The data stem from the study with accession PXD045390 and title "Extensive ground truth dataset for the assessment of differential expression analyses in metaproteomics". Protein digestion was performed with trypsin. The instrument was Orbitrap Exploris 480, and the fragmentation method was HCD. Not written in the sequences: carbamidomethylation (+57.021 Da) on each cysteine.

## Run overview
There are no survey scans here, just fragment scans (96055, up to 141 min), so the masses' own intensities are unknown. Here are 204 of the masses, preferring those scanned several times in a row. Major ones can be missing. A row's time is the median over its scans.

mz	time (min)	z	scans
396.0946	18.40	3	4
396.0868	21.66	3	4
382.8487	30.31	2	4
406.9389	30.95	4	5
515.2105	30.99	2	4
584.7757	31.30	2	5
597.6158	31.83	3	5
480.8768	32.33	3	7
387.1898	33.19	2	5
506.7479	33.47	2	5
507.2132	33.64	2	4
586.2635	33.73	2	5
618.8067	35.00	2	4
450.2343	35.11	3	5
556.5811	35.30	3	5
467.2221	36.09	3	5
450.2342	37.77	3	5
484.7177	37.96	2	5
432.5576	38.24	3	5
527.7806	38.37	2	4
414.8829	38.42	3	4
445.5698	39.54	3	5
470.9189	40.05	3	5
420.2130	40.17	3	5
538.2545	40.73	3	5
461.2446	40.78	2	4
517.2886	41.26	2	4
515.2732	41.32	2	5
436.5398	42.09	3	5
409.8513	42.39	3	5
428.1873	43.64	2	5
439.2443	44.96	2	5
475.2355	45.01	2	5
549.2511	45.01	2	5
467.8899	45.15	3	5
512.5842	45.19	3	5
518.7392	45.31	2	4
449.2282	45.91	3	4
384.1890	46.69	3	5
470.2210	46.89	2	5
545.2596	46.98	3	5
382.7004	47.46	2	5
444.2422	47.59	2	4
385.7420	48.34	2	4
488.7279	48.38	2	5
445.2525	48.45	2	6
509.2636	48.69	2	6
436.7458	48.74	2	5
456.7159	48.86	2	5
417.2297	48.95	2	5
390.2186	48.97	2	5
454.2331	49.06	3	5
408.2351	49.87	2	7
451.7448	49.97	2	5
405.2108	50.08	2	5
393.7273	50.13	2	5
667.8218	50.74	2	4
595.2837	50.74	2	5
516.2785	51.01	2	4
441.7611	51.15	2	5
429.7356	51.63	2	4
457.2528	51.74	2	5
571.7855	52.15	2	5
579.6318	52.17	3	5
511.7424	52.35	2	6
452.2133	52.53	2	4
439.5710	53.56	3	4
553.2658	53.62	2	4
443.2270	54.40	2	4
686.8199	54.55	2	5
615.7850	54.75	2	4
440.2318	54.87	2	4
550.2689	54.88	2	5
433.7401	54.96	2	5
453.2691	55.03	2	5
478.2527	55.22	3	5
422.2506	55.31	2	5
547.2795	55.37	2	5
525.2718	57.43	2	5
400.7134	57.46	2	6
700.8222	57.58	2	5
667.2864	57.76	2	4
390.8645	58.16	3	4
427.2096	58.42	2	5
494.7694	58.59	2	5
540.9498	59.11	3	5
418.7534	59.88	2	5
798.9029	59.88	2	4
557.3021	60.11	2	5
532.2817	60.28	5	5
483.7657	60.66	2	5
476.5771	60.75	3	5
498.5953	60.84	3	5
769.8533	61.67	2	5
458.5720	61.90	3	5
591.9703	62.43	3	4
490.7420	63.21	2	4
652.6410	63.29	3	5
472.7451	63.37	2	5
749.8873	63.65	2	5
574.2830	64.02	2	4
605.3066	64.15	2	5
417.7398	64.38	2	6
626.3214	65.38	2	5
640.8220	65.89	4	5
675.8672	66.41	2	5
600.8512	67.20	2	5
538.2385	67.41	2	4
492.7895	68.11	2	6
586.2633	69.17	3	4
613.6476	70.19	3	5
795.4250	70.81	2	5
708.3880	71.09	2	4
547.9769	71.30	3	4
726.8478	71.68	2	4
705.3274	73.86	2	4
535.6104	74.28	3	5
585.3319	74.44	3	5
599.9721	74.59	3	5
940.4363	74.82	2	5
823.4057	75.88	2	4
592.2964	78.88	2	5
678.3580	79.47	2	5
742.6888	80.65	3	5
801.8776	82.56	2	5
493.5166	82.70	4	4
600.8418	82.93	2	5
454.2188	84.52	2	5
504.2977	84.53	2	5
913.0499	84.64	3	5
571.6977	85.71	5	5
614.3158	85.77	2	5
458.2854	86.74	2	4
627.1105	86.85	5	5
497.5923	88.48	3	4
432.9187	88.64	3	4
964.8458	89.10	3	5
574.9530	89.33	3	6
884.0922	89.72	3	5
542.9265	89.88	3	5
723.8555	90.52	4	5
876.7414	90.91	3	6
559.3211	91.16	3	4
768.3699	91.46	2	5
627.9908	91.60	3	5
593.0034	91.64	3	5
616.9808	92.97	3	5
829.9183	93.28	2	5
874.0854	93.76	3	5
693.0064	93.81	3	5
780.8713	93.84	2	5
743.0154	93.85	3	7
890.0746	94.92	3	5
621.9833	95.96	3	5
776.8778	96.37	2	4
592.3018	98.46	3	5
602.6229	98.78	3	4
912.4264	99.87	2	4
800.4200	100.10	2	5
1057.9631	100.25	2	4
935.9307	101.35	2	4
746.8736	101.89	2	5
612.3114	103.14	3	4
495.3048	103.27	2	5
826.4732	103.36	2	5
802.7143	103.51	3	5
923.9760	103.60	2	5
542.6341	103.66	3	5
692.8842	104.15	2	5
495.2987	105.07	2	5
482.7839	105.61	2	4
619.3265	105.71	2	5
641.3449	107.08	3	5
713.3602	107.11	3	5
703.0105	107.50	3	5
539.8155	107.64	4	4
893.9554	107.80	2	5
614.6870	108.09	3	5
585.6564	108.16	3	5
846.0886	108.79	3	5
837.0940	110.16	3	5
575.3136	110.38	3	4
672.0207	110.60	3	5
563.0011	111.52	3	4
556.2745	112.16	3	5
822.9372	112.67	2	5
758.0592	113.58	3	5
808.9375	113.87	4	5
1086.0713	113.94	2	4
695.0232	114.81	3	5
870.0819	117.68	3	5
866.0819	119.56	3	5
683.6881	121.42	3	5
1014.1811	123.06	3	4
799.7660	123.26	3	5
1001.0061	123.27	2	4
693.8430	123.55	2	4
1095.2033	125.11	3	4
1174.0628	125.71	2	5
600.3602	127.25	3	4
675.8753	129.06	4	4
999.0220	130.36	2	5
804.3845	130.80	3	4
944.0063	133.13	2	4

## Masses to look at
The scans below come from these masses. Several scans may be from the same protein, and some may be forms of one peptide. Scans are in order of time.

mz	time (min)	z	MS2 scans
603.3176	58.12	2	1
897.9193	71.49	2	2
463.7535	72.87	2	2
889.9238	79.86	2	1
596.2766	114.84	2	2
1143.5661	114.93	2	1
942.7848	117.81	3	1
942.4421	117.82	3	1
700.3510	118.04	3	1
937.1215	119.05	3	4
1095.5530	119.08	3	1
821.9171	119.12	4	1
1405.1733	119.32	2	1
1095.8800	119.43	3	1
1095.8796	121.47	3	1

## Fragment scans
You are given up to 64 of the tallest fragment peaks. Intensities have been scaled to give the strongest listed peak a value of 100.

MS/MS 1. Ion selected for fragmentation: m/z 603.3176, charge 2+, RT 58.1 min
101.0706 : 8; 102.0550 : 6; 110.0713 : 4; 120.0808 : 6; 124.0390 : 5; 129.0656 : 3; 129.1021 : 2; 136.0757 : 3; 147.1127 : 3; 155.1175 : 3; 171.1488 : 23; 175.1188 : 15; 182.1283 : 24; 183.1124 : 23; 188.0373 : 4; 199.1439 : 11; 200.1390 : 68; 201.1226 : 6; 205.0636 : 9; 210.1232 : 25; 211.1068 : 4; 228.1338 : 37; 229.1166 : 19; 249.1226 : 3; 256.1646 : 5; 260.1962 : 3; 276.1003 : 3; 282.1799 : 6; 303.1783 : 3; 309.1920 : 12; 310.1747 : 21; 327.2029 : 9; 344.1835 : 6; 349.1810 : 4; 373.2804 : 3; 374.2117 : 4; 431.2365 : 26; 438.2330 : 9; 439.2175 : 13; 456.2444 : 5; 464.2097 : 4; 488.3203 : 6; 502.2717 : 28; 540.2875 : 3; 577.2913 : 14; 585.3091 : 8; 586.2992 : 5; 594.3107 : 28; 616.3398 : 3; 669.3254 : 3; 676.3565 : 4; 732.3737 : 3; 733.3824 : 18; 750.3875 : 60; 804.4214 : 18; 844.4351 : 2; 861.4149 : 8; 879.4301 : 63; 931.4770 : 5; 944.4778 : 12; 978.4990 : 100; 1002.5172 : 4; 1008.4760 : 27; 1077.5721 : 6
ID: QVVEFTAGAQR (firm)
Annotation: 175.1188 y1, 303.1783 y2, 374.2117 y3, 431.2365 y4, 502.2717 y5, 750.3875 y7, 879.4301 y8, 978.4990 y9, 1077.5721 y10, 228.1338 b2, 327.2029 b3, 456.2444 b4, 586.2992 y6-NH3, 732.3737 y7-H2O, 861.4149 y8-H2O, 210.1232 b2-H2O, 211.1068 b2-NH3, 309.1920 b3-H2O, 310.1747 b3-NH3, 438.2330 b4-H2O, 439.2175 b4-NH3, 101.0706 a1, 200.1390 a2, 594.3107 p-H2O^2+, 129.0656 internal AG, 201.1226 internal VE-CO, 229.1166 internal VE, 249.1226 internal FT, 102.0550 E immonium, 120.0808 F immonium
Further peaks fit a co-eluting peptide: VVGM(ox)AGVLDSSR (2+), giving 199.1439 b2, 256.1646 b3, 349.1810 y3, 464.2097 y4, 577.2913 y5, 676.3565 y6, 733.3824 y7, 804.4214 y8, 1008.4760 y10

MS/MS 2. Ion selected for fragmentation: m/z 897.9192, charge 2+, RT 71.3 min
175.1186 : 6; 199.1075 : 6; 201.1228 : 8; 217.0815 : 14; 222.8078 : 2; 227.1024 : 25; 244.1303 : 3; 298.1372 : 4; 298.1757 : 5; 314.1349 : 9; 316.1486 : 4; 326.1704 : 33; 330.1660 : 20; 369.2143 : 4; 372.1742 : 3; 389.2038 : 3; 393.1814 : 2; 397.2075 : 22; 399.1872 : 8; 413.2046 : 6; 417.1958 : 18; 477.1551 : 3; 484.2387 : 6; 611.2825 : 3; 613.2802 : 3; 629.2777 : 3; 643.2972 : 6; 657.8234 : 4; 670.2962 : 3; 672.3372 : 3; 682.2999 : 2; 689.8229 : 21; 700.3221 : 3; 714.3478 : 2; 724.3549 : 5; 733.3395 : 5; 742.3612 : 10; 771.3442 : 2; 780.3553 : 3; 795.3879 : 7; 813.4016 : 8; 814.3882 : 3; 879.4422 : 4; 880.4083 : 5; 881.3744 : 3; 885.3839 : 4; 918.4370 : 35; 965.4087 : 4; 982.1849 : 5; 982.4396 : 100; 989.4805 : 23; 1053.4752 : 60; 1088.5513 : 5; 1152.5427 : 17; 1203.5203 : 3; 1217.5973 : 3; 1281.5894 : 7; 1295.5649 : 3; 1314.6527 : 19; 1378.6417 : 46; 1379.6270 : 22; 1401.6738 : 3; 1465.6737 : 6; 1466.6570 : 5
ID: TDLSPEVAPNTYNAM(ox)R (firm)
Annotation: 175.1186 y1, 670.2962 y5, 771.3442 y6, 885.3839 y7, 982.4396 y8, 1053.4752 y9, 1152.5427 y10, 1281.5894 y11, 1378.6417 y12, 689.8229 y12^2+, 1465.6737 y13, 733.3395 y13^2+, 217.0815 b2, 330.1660 b3, 417.1958 b4, 643.2972 b6, 742.3612 b7, 813.4016 b8, 918.4370 y8-CH4SO, 965.4087 y8-NH3, 989.4805 y9-CH4SO, 1088.5513 y10-CH4SO, 1217.5973 y11-CH4SO, 657.8234 y12-CH4SO^2+, 1401.6738 y13-CH4SO, 399.1872 b4-H2O, 724.3549 b7-H2O, 795.3879 b8-H2O, 389.2038 a4, 199.1075 internal PE-CO, 201.1228 internal LS, 227.1024 internal PE, 298.1372 internal DLS-H2O, 298.1757 internal LSP, 314.1349 internal SPE, 316.1486 internal DLS, 326.1704 internal PEV, 397.2075 internal PEVA, 413.2046 internal DLSP

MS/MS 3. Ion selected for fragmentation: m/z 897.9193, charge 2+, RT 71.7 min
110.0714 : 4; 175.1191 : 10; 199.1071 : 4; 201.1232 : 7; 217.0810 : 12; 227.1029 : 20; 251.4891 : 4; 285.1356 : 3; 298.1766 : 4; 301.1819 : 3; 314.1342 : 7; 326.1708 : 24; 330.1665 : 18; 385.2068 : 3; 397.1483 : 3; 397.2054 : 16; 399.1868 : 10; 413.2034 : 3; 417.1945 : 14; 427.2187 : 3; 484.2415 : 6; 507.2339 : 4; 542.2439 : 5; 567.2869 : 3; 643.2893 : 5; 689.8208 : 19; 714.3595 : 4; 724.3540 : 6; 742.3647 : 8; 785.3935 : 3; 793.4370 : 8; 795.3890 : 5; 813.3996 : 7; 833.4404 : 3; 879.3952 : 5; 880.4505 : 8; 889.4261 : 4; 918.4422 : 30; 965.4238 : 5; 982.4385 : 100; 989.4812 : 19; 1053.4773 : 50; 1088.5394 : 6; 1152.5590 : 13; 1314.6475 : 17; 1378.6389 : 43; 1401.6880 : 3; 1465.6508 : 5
Same precursor as scan 2 and at about the same time. Shared peaks include scan 2's b8, y1, y8, y9, y10, y12, y12^2+ and y13.
ID: TDLSPEVAPNTYNAM(ox)R (firm)
Annotation: 175.1191 y1, 507.2339 y4, 982.4385 y8, 1053.4773 y9, 1152.5590 y10, 1378.6389 y12, 689.8208 y12^2+, 1465.6508 y13, 217.0810 b2, 330.1665 b3, 417.1945 b4, 643.2893 b6, 742.3647 b7, 813.3996 b8, 918.4422 y8-CH4SO, 965.4238 y8-NH3, 989.4812 y9-CH4SO, 1088.5394 y10-CH4SO, 1314.6475 y12-CH4SO, 399.1868 b4-H2O, 724.3540 b7-H2O, 795.3890 b8-H2O, 199.1071 internal PE-CO, 201.1232 internal LS, 227.1029 internal PE, 298.1766 internal LSP, 314.1342 internal SPE, 326.1708 internal PEV, 397.2054 internal PEVA, 413.2034 internal DLSP, 427.2187 internal LSPE

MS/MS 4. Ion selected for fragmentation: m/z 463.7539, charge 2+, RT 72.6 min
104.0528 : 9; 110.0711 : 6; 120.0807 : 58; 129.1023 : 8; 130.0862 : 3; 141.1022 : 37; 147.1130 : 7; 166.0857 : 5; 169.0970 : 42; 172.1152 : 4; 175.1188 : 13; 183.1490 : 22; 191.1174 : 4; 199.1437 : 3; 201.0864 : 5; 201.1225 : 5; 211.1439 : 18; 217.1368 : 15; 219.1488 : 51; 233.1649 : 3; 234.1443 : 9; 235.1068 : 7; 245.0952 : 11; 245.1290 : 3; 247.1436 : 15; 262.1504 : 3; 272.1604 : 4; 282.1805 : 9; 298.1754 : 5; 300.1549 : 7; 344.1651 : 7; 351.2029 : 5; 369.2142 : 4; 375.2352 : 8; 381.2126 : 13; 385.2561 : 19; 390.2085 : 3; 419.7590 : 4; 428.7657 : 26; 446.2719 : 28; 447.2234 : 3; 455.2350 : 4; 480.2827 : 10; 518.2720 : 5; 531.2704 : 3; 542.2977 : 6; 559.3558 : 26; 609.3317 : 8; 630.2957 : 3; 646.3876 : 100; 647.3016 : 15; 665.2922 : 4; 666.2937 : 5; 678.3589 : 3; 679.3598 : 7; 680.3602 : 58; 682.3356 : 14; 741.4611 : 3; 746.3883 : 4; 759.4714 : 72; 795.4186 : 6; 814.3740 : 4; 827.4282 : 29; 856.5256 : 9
ID: VFAEVFSK (firm)
Annotation: 147.1130 y1, 234.1443 y2, 381.2126 y3, 480.2827 y4, 680.3602 y6, 827.4282 y7, 247.1436 b2, 447.2234 b4, 129.1023 y1-H2O, 130.0862 y1-NH3, 219.1488 a2, 455.2350 p-NH3^2+, 300.1549 internal AEV, 120.0807 F immonium
Further peaks fit a co-eluting peptide: APLSLAISR (2+), giving 169.0970 b2, 175.1188 y1, 262.1504 y2, 282.1805 b3, 369.2142 b4, 375.2352 y3, 446.2719 y4, 559.3558 y5, 646.3876 y6, 759.4714 y7, 856.5256 y8

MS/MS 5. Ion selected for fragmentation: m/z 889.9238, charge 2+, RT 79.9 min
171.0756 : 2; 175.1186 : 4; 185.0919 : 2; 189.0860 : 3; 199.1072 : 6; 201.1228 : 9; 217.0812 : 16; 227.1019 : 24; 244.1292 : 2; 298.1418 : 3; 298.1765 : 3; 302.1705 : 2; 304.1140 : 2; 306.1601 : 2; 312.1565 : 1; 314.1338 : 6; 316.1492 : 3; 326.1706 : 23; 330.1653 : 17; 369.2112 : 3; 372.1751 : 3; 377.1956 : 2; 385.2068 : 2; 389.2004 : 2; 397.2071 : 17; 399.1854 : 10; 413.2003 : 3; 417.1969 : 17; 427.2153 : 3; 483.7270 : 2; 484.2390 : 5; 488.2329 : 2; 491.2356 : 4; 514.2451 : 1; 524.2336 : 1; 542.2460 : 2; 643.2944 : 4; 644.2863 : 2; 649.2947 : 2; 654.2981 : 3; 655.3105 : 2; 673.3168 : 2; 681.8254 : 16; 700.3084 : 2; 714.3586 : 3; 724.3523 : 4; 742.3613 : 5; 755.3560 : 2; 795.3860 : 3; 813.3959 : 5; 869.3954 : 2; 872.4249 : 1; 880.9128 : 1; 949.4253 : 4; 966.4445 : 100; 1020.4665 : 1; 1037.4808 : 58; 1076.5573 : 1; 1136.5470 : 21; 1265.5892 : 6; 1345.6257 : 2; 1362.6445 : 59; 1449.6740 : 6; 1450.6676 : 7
Against scan 2, this peptide measures about 15.99 Da lighter. Shared peaks include that scan's b2, b3, b4, b6, b7, b8 and y1. Moved by the same mass: scan 2's y5 to 654.2981, y6 to 755.3560, y7 to 869.3954, y8 to 966.4445, y9 to 1037.4808.
ID: TDLSPEVAPNTYNAMR (firm)
Annotation: 175.1186 y1, 306.1601 y2, 377.1956 y3, 491.2356 y4, 654.2981 y5, 755.3560 y6, 869.3954 y7, 966.4445 y8, 483.7270 y8^2+, 1037.4808 y9, 1136.5470 y10, 1265.5892 y11, 1362.6445 y12, 681.8254 y12^2+, 1449.6740 y13, 217.0812 b2, 330.1653 b3, 417.1969 b4, 514.2451 b5, 643.2944 b6, 742.3613 b7, 813.3959 b8, 949.4253 y8-NH3, 1345.6257 y12-NH3, 673.3168 y12-NH3^2+, 312.1565 b3-H2O, 399.1854 b4-H2O, 724.3523 b7-H2O, 795.3860 b8-H2O, 189.0860 a2, 302.1705 a3, 389.2004 a4, 880.9128 p-H2O^2+, 185.0919 internal SP, 199.1072 internal PE-CO, 201.1228 internal LS, 227.1019 internal PE, 298.1418 internal DLS-H2O, 298.1765 internal LSP, 314.1338 internal SPE, 316.1492 internal DLS, 326.1706 internal PEV, 397.2071 internal PEVA, 413.2003 internal DLSP, 427.2153 internal LSPE, 1450.6676 y13 M+1

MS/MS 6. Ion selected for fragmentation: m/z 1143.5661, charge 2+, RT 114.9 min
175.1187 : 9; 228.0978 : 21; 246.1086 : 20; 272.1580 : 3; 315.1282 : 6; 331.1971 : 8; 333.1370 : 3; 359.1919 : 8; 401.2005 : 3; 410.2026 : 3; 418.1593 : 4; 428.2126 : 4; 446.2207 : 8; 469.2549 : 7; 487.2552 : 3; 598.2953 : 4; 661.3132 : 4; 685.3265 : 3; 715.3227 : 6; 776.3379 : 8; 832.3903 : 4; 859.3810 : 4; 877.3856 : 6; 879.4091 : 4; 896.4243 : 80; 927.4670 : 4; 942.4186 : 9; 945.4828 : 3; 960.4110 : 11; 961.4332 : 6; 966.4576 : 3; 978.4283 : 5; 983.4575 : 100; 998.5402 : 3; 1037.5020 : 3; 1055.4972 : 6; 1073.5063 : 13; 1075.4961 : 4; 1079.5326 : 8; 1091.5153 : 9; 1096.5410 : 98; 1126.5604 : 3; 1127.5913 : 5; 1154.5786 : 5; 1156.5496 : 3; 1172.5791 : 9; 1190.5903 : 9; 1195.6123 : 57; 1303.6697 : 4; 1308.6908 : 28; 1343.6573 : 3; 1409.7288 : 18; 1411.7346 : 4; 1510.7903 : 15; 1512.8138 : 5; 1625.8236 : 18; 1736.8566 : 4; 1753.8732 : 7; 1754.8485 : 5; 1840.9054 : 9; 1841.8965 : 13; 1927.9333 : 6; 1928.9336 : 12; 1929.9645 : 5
ID: SSALSSQDTTLVLSPNSEFFR (firm)
Annotation: 175.1187 y1, 469.2549 y3, 598.2953 y4, 685.3265 y5, 896.4243 y7, 983.4575 y8, 1096.5410 y9, 1195.6123 y10, 1308.6908 y11, 1409.7288 y12, 1510.7903 y13, 1625.8236 y14, 1753.8732 y15, 1840.9054 y16, 1927.9333 y17, 246.1086 b3, 359.1919 b4, 446.2207 b5, 661.3132 b7, 776.3379 b8, 877.3856 b9, 978.4283 b10, 1091.5153 b11, 1190.5903 b12, 1303.6697 b13, 879.4091 y7-NH3, 1736.8566 y15-NH3, 228.0978 b3-H2O, 428.2126 b5-H2O, 859.3810 b9-H2O, 960.4110 b10-H2O, 1073.5063 b11-H2O, 1172.5791 b12-H2O, 331.1971 a4, 272.1580 internal SAL, 418.1593 internal SSQD, 1841.8965 y16 M+1, 1928.9336 y17 M+1

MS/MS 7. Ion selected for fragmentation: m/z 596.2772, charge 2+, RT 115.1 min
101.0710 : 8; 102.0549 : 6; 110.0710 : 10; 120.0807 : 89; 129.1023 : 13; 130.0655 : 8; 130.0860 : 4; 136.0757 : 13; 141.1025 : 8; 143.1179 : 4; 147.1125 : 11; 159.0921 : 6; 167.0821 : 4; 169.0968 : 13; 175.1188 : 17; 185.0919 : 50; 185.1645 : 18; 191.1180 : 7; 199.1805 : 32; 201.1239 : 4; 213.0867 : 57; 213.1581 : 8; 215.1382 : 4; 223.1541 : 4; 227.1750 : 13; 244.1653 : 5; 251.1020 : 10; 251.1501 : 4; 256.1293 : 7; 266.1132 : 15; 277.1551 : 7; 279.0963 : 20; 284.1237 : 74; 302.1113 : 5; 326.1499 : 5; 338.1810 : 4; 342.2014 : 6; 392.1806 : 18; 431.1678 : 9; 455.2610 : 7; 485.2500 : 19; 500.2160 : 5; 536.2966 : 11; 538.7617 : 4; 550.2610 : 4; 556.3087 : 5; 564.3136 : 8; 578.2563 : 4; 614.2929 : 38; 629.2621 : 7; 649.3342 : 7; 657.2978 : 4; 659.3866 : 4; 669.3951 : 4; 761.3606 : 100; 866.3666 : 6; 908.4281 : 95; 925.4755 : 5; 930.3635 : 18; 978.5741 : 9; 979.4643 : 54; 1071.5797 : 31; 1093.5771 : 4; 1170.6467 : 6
ID: DPAFFEFYR (firm)
Annotation: 175.1188 y1, 338.1810 y2, 485.2500 y3, 614.2929 y4, 761.3606 y5, 908.4281 y6, 979.4643 y7, 538.7617 y8^2+, 213.0867 b2, 284.1237 b3, 578.2563 b5, 266.1132 b3-H2O, 185.0919 a2, 256.1293 a3, 550.2610 a5, 141.1025 internal PA-CO, 169.0968 internal PA, 102.0549 E immonium, 120.0807 F immonium, 136.0757 Y immonium
Further peaks fit a co-eluting peptide: LLDYIVPDTVHVLYK (3+), giving 147.1125 y1, 227.1750 b2, 342.2014 b3, 659.3866 y5, 1071.5797 y9, 1170.6467 y10

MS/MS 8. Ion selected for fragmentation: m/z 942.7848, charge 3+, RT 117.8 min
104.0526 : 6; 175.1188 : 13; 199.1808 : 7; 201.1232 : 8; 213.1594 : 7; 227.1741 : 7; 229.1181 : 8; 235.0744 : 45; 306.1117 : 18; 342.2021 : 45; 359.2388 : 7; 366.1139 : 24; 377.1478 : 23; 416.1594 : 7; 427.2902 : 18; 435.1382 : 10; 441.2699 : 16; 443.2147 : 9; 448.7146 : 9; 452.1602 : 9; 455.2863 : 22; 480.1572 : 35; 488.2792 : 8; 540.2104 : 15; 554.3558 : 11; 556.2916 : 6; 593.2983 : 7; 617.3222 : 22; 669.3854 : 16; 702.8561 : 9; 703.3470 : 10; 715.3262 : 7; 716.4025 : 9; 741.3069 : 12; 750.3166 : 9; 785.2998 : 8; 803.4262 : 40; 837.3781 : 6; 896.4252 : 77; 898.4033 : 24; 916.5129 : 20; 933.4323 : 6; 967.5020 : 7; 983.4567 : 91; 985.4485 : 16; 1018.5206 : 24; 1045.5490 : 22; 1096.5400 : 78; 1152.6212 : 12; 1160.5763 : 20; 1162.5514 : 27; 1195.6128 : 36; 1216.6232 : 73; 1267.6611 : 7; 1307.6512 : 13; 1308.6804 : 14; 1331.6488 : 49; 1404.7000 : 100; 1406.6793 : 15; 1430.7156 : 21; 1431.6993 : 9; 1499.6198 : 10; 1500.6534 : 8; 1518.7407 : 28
ID: SM(ox)AAYSSALSSQDTTLVLSPNSEFFR selected as M+1 (firm)
Annotation: 175.1188 y1, 896.4252 y7, 448.7146 y7^2+, 983.4567 y8, 1096.5400 y9, 1195.6128 y10, 1308.6804 y11, 235.0744 b2, 306.1117 b3, 377.1478 b4, 540.2104 b5, 898.4033 b9, 1499.6198 b15-H2O, 427.2902 internal TLVL, 104.0526 M immonium

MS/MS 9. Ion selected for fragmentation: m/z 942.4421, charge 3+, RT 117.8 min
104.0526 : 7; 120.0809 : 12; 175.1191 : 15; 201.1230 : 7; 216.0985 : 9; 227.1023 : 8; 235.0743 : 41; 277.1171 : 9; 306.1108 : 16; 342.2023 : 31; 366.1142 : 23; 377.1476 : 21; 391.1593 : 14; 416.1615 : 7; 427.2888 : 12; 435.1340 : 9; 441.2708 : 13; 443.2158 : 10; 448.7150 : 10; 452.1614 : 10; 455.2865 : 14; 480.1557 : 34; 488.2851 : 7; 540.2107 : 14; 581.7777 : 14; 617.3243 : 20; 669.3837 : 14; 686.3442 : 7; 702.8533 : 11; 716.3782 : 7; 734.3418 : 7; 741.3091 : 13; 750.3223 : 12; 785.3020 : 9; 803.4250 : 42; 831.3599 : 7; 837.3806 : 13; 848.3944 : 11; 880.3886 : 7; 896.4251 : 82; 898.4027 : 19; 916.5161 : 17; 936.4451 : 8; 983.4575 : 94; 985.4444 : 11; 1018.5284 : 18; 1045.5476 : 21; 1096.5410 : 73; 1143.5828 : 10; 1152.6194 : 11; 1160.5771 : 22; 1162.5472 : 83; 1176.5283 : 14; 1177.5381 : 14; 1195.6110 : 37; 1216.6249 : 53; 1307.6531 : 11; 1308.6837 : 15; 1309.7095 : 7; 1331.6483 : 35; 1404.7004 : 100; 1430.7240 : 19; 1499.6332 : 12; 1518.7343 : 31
Against scan 6, this peptide measures about 539.19 Da heavier. The peaks in common include scan 6's y1, y7, y8, y9, y10 and y11. Shifted by that mass: that scan's b3 to 785.3020 (b8 here).
ID: SM(ox)AAYSSALSSQDTTLVLSPNSEFFR (good)
Annotation: 175.1191 y1, 896.4251 y7, 448.7150 y7^2+, 983.4575 y8, 1096.5410 y9, 1195.6110 y10, 1308.6837 y11, 235.0743 b2, 306.1108 b3, 377.1476 b4, 540.2107 b5, 785.3020 b8, 898.4027 b9, 880.3886 b9-H2O, 1499.6332 b15-H2O, 936.4451 p-H2O^3+, 427.2888 internal TLVL, 104.0526 M immonium, 120.0809 F immonium
Further peaks fit a co-eluting peptide: M(ox)SMNPFDEISVEEALR (2+), giving 366.1142 b3, 480.1557 b4, 488.2851 y4, 617.3243 y5, 803.4250 y7, 1045.5476 y9, 1160.5771 y10, 1307.6531 y11, 1404.7004 y12, 1518.7343 y13

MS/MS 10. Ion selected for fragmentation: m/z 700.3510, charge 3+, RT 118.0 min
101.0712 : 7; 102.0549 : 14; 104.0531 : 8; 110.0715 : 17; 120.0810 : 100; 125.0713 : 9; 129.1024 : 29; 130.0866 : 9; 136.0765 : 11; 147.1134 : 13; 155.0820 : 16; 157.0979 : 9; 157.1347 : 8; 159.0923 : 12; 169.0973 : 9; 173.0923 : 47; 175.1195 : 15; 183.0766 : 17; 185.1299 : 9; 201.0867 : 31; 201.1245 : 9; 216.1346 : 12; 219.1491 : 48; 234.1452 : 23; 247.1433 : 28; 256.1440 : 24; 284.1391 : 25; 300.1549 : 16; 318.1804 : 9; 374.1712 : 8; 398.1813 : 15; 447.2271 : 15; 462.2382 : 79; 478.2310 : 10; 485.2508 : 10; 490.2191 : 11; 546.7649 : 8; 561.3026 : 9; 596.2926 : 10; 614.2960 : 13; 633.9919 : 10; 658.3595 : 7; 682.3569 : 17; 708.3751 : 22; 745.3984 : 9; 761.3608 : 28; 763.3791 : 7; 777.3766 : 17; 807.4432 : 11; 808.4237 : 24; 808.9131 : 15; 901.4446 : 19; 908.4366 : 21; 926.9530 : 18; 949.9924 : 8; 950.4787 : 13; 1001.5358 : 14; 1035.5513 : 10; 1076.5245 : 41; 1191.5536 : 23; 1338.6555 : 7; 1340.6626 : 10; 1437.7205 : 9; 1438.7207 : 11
Relative to scan 7, this peptide measures about 907.49 Da heavier. Shared peaks include that scan's y1, y3, y4, y5 and y6.
ID: VFAEVFSKDPAFFEFYR (firm)
Annotation: 175.1195 y1, 485.2508 y3, 614.2960 y4, 761.3608 y5, 908.4366 y6, 1076.5245 y8, 1191.5536 y9, 777.3766 y12^2+, 926.9530 y15^2+, 247.1433 b2, 318.1804 b3, 447.2271 b4, 1338.6555 b12, 596.2926 y4-H2O, 219.1491 a2, 300.1549 internal AEV, 478.2310 internal FSKD, 102.0549 E immonium, 120.0810 F immonium, 136.0765 Y immonium

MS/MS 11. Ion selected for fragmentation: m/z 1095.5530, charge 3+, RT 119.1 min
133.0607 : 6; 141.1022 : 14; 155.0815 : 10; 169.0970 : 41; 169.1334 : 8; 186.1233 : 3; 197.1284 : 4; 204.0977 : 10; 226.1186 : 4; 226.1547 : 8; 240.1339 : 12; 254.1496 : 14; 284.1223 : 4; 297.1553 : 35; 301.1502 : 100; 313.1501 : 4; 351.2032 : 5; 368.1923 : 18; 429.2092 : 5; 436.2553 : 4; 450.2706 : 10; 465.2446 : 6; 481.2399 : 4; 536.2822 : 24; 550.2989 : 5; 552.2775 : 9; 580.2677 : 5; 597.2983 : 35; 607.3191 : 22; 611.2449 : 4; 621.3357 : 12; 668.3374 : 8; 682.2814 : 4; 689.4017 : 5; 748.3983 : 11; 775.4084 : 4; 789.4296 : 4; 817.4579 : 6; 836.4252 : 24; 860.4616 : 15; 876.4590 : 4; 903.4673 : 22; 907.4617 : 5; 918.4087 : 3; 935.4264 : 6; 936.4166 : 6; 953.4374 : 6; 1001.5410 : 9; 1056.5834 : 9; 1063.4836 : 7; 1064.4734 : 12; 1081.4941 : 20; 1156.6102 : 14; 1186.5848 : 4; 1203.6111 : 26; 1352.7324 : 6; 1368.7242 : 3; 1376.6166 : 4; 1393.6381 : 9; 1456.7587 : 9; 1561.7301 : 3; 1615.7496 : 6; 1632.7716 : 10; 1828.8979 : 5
ID: YFDNAAGTLQPTNPAAPVPGVPGAAAPAAPAQPAN (firm)
Annotation: 133.0607 y1, 204.0977 y2, 301.1502 y3, 429.2092 y4, 597.2983 y6, 668.3374 y7, 836.4252 y9, 907.4617 y10, 1203.6111 y14, 1456.7587 y17, 611.2449 b5, 682.2814 b6, 953.4374 b9, 1081.4941 b10, 1393.6381 b13, 1561.7301 b15, 1632.7716 b16, 1828.8979 b18, 284.1223 y3-NH3, 580.2677 y6-NH3, 1186.5848 y14-NH3, 935.4264 b9-H2O, 936.4166 b9-NH3, 1063.4836 b10-H2O, 1064.4734 b10-NH3, 1376.6166 b13-NH3, 1615.7496 b16-NH3, 141.1022 internal PA-CO, 155.0815 internal PG, 169.0970 internal PA, 169.1334 internal PV-CO, 197.1284 internal PV, 226.1186 internal QP, 240.1339 internal PAA, 254.1496 internal VPG, 297.1553 internal PAQ, 313.1501 internal PTN, 351.2032 internal PVPG, 368.1923 internal APAQ, 436.2553 internal PAAPV, 450.2706 internal PVPGV, 465.2446 internal PAQPA, 481.2399 internal PTNPA, 536.2822 internal PAAPAQ, 552.2775 internal PTNPAA

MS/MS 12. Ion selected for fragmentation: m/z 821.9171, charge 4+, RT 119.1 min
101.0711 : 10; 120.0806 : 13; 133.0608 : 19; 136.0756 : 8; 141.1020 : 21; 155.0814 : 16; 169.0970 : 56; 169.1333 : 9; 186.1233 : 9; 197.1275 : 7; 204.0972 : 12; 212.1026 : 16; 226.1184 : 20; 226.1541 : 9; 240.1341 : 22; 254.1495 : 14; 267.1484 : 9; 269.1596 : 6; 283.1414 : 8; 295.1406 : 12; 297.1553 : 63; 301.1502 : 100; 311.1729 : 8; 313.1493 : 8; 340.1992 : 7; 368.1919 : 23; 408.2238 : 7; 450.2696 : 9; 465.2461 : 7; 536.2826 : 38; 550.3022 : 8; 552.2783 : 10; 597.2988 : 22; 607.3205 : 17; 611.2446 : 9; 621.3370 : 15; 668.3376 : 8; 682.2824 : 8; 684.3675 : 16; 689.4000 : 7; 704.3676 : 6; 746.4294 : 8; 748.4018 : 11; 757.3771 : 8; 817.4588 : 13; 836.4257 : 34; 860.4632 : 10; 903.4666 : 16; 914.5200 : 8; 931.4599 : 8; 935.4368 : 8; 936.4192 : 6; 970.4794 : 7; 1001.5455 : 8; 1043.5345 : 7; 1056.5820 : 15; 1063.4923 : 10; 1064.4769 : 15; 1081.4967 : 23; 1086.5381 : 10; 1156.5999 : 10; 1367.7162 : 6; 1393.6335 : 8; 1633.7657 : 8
The same neutral mass as scan 11, in a different charge state and at about the same time. Shared peaks include that scan's b10, b13, y1, y2, y3, y6, y7 and y9.
ID: YFDNAAGTLQPTNPAAPVPGVPGAAAPAAPAQPAN (good)
Annotation: 133.0608 y1, 204.0972 y2, 301.1502 y3, 597.2988 y6, 668.3376 y7, 836.4257 y9, 611.2446 b5, 682.2824 b6, 1081.4967 b10, 1393.6335 b13, 1063.4923 b10-H2O, 1064.4769 b10-NH3, 283.1414 a2, 226.1184 internal PGA, 240.1341 internal PAA, 254.1495 internal VPG, 295.1406 internal PTN-H2O, 297.1553 internal PAQ, 311.1729 internal GVPG, 313.1493 internal PTN, 368.1919 internal APAQ, 408.2238 internal PGVPG, 450.2696 internal PVPGV, 465.2461 internal PAQPA, 536.2826 internal PAAPAQ, 552.2783 internal PTNPAA, 101.0711 Q immonium, 120.0806 F immonium, 136.0756 Y immonium

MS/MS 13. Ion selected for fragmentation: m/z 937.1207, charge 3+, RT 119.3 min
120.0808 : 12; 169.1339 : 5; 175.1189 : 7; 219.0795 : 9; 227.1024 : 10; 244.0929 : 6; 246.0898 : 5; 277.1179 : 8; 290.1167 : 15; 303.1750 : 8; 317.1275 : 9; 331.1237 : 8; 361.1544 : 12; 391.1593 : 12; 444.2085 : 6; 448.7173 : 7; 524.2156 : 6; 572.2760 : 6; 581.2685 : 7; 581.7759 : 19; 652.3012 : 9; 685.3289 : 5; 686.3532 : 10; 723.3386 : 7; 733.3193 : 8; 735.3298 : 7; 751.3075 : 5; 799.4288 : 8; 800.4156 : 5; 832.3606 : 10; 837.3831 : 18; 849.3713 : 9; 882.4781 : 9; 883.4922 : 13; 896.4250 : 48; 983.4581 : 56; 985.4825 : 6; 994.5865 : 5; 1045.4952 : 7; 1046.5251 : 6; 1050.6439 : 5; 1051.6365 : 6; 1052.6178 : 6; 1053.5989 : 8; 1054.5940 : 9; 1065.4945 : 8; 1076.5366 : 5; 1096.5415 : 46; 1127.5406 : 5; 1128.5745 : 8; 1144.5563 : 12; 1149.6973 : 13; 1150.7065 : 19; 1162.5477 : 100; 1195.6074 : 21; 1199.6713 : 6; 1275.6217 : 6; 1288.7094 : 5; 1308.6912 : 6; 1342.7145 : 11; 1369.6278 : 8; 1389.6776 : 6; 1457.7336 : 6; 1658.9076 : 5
Compared with scan 9, the neutral mass is about 15.96 Da lighter. Recurring here: scan 9's y1, y7, y7^2+, y8, y9, y10 and y11.
ID: SMAAYSSALSSQDTTLVLSPNSEFFR (good)
Annotation: 175.1189 y1, 685.3289 y5, 896.4250 y7, 448.7173 y7^2+, 983.4581 y8, 1096.5415 y9, 1195.6074 y10, 1308.6912 y11, 219.0795 b2, 290.1167 b3, 361.1544 b4, 524.2156 b5, 581.2685 y4-NH3, 751.3075 b8-H2O, 331.1237 internal SQD, 120.0808 F immonium

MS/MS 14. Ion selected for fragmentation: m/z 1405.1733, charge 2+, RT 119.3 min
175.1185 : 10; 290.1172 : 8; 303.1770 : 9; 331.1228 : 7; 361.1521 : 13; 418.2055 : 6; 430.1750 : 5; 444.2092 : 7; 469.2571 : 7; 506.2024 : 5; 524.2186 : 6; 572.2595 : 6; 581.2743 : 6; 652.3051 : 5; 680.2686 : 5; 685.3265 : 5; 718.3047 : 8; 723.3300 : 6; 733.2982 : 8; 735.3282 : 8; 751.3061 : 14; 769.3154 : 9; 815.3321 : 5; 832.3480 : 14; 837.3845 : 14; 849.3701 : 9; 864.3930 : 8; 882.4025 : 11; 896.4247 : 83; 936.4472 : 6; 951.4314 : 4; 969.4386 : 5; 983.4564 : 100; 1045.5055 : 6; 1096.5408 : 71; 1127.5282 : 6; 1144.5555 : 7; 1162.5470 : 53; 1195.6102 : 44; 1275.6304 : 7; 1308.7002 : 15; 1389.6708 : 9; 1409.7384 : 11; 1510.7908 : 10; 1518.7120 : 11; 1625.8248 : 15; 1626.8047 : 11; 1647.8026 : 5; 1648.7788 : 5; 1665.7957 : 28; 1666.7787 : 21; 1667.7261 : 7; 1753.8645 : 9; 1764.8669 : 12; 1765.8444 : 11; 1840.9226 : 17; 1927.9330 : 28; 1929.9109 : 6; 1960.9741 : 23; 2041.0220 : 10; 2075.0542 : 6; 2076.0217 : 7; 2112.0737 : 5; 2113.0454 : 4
The same neutral mass as scan 13, at another charge and at about the same time. Recurring here: that scan's b5, y1, y5, y7, y8, y9, y10 and y11.
ID: SMAAYSSALSSQDTTLVLSPNSEFFR (firm)
Annotation: 175.1185 y1, 469.2571 y3, 685.3265 y5, 896.4247 y7, 983.4564 y8, 1096.5408 y9, 1195.6102 y10, 1308.7002 y11, 1409.7384 y12, 1510.7908 y13, 1625.8248 y14, 1753.8645 y15, 1840.9226 y16, 1927.9330 y17, 2041.0220 y18, 2112.0737 y19, 290.1172 b3, 361.1521 b4, 524.2186 b5, 769.3154 b8, 882.4025 b9, 969.4386 b10, 581.2743 y4-NH3, 506.2024 b5-H2O, 680.2686 b7-H2O, 751.3061 b8-H2O, 864.3930 b9-H2O, 951.4314 b10-H2O, 331.1228 internal SQD

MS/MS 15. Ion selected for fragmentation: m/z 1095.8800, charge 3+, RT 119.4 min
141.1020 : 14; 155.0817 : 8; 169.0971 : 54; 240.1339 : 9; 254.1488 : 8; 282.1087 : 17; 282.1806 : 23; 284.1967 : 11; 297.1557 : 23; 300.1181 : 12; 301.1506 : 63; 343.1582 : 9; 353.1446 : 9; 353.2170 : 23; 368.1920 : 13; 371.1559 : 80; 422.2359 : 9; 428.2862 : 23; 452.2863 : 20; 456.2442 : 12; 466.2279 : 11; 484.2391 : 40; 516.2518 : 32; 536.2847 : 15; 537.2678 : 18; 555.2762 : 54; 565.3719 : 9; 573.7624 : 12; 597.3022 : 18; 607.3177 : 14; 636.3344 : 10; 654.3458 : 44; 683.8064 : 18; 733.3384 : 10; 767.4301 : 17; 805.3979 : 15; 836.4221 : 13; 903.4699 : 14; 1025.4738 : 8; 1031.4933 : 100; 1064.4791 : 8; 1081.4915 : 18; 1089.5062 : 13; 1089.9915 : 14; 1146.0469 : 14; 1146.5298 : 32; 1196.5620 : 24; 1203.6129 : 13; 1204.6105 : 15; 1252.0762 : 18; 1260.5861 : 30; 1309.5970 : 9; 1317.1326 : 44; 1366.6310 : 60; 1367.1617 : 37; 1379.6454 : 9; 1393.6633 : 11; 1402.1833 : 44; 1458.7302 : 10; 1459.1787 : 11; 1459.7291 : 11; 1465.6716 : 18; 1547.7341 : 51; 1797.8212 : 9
ID: YFDNAAGTLQPTNPAAPVPGVPGAAAPAAPAQPAN selected as M+1 (speculative) or YFDNAAGTLQPTN(deam)PAAPVPGVPGAAAPAAPAQPAN (speculative)
The 1 Da shift has two readings: isotope or deamidation.
Annotation under the best match: 301.1506 y3, 597.3022 y6, 836.4221 y9, 1203.6129 y14, 1081.4915 b10, 1393.6633 b13, 1064.4791 b10-NH3, 1204.6105 y14 M+1

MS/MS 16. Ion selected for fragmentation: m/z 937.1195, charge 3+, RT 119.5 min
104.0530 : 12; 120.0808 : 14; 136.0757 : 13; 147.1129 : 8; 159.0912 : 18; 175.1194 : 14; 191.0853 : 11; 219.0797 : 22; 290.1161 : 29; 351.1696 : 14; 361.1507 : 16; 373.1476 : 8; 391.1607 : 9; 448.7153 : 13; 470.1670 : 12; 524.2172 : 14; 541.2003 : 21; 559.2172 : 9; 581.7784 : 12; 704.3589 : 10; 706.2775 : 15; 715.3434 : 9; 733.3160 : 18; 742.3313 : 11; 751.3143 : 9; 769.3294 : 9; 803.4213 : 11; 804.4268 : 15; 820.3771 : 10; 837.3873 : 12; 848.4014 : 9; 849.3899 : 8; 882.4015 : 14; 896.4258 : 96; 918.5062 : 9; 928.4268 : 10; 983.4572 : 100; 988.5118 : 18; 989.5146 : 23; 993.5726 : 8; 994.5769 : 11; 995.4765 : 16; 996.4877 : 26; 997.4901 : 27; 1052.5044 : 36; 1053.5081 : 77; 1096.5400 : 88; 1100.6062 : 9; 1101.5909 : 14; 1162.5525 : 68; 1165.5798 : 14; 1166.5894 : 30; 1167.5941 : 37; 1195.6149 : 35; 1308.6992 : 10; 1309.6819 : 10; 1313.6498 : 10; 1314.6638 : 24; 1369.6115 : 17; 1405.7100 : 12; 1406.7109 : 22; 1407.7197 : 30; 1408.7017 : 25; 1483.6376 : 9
The same precursor as scan 13 and at about the same time. Shared peaks include that scan's b5, y1, y7, y7^2+, y8, y9, y10 and y11.
ID: SMAAYSSALSSQDTTLVLSPNSEFFR (good)
Annotation: 175.1194 y1, 896.4258 y7, 448.7153 y7^2+, 983.4572 y8, 1096.5400 y9, 1195.6149 y10, 1308.6992 y11, 219.0797 b2, 290.1161 b3, 361.1507 b4, 524.2172 b5, 769.3294 b8, 882.4015 b9, 751.3143 b8-H2O, 1483.6376 b15-H2O, 191.0853 a2, 104.0530 M immonium, 120.0808 F immonium, 136.0757 Y immonium
Further peaks fit a co-eluting peptide: EGWDAFIGPEGTFIGM(ox)K (2+), giving 147.1129 y1, 351.1696 y3, 373.1476 b3, 559.2172 b5, 1052.5044 y10

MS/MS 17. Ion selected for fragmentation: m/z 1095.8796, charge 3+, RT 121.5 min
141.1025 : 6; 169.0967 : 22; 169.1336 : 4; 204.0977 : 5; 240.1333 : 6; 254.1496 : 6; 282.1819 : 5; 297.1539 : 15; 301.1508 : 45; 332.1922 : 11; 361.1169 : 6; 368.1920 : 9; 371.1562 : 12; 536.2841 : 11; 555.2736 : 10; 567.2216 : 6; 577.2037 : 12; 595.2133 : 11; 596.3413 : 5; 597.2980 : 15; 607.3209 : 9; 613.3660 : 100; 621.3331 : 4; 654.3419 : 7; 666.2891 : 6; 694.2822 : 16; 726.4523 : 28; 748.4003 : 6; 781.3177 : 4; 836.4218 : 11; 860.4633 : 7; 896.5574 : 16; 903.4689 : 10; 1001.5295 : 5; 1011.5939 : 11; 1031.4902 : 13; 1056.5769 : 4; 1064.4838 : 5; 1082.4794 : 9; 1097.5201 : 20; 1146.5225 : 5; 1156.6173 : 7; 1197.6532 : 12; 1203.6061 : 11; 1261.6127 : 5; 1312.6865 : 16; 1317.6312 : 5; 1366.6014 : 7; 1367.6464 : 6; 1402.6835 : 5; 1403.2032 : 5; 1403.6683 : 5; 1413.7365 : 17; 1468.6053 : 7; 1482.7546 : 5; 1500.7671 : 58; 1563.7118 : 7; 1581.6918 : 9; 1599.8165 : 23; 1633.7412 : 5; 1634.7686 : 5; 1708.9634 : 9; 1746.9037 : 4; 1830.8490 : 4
ID: YFDN(deam)AAGTLQPTNPAAPVPGVPGAAAPAAPAQPAN (tentative)
Annotation: 204.0977 y2, 301.1508 y3, 597.2980 y6, 836.4218 y9, 1203.6061 y14, 1082.4794 b10, 1633.7412 b16

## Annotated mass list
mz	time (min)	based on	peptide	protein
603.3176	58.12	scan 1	QVVEFTAGAQR	hflC
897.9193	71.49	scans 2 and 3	TDLSPEVAPNTYNAM(ox)R	hflC
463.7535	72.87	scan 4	VFAEVFSK	hflC
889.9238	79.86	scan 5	TDLSPEVAPNTYNAMR	hflC
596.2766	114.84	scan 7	DPAFFEFYR	hflC
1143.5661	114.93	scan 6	SSALSSQDTTLVLSPNSEFFR	hflC
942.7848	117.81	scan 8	SM(ox)AAYSSALSSQDTTLVLSPNSEFFR selected as M+1	hflC
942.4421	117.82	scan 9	SM(ox)AAYSSALSSQDTTLVLSPNSEFFR	hflC
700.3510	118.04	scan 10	VFAEVFSKDPAFFEFYR	hflC
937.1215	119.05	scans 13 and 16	SMAAYSSALSSQDTTLVLSPNSEFFR	hflC
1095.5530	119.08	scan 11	YFDNAAGTLQPTNPAAPVPGVPGAAAPAAPAQPAN	hflC
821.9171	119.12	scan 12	YFDNAAGTLQPTNPAAPVPGVPGAAAPAAPAQPAN	hflC
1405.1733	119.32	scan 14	SMAAYSSALSSQDTTLVLSPNSEFFR	hflC
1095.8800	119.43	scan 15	YFDNAAGTLQPTNPAAPVPGVPGAAAPAAPAQPAN selected as M+1 (only a guess)	hflC, if the peptide is right
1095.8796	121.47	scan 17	YFDN(deam)AAGTLQPTNPAAPVPGVPGAAAPAAPAQPAN (only a guess)	hflC, if the peptide is right

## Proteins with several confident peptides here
- Scans 1, 2, 3, 4, 5, 6, 7, 8, 9, 10, 11, 12, 13, 14 and 16: 8 peptides of Protein HflC (hflC, Q1ME85, Rhizobium johnstonii). These scans cover residues 175-190, 218-228 and 244-321 of its 321 residues. Scans 15 and 17 may belong here too.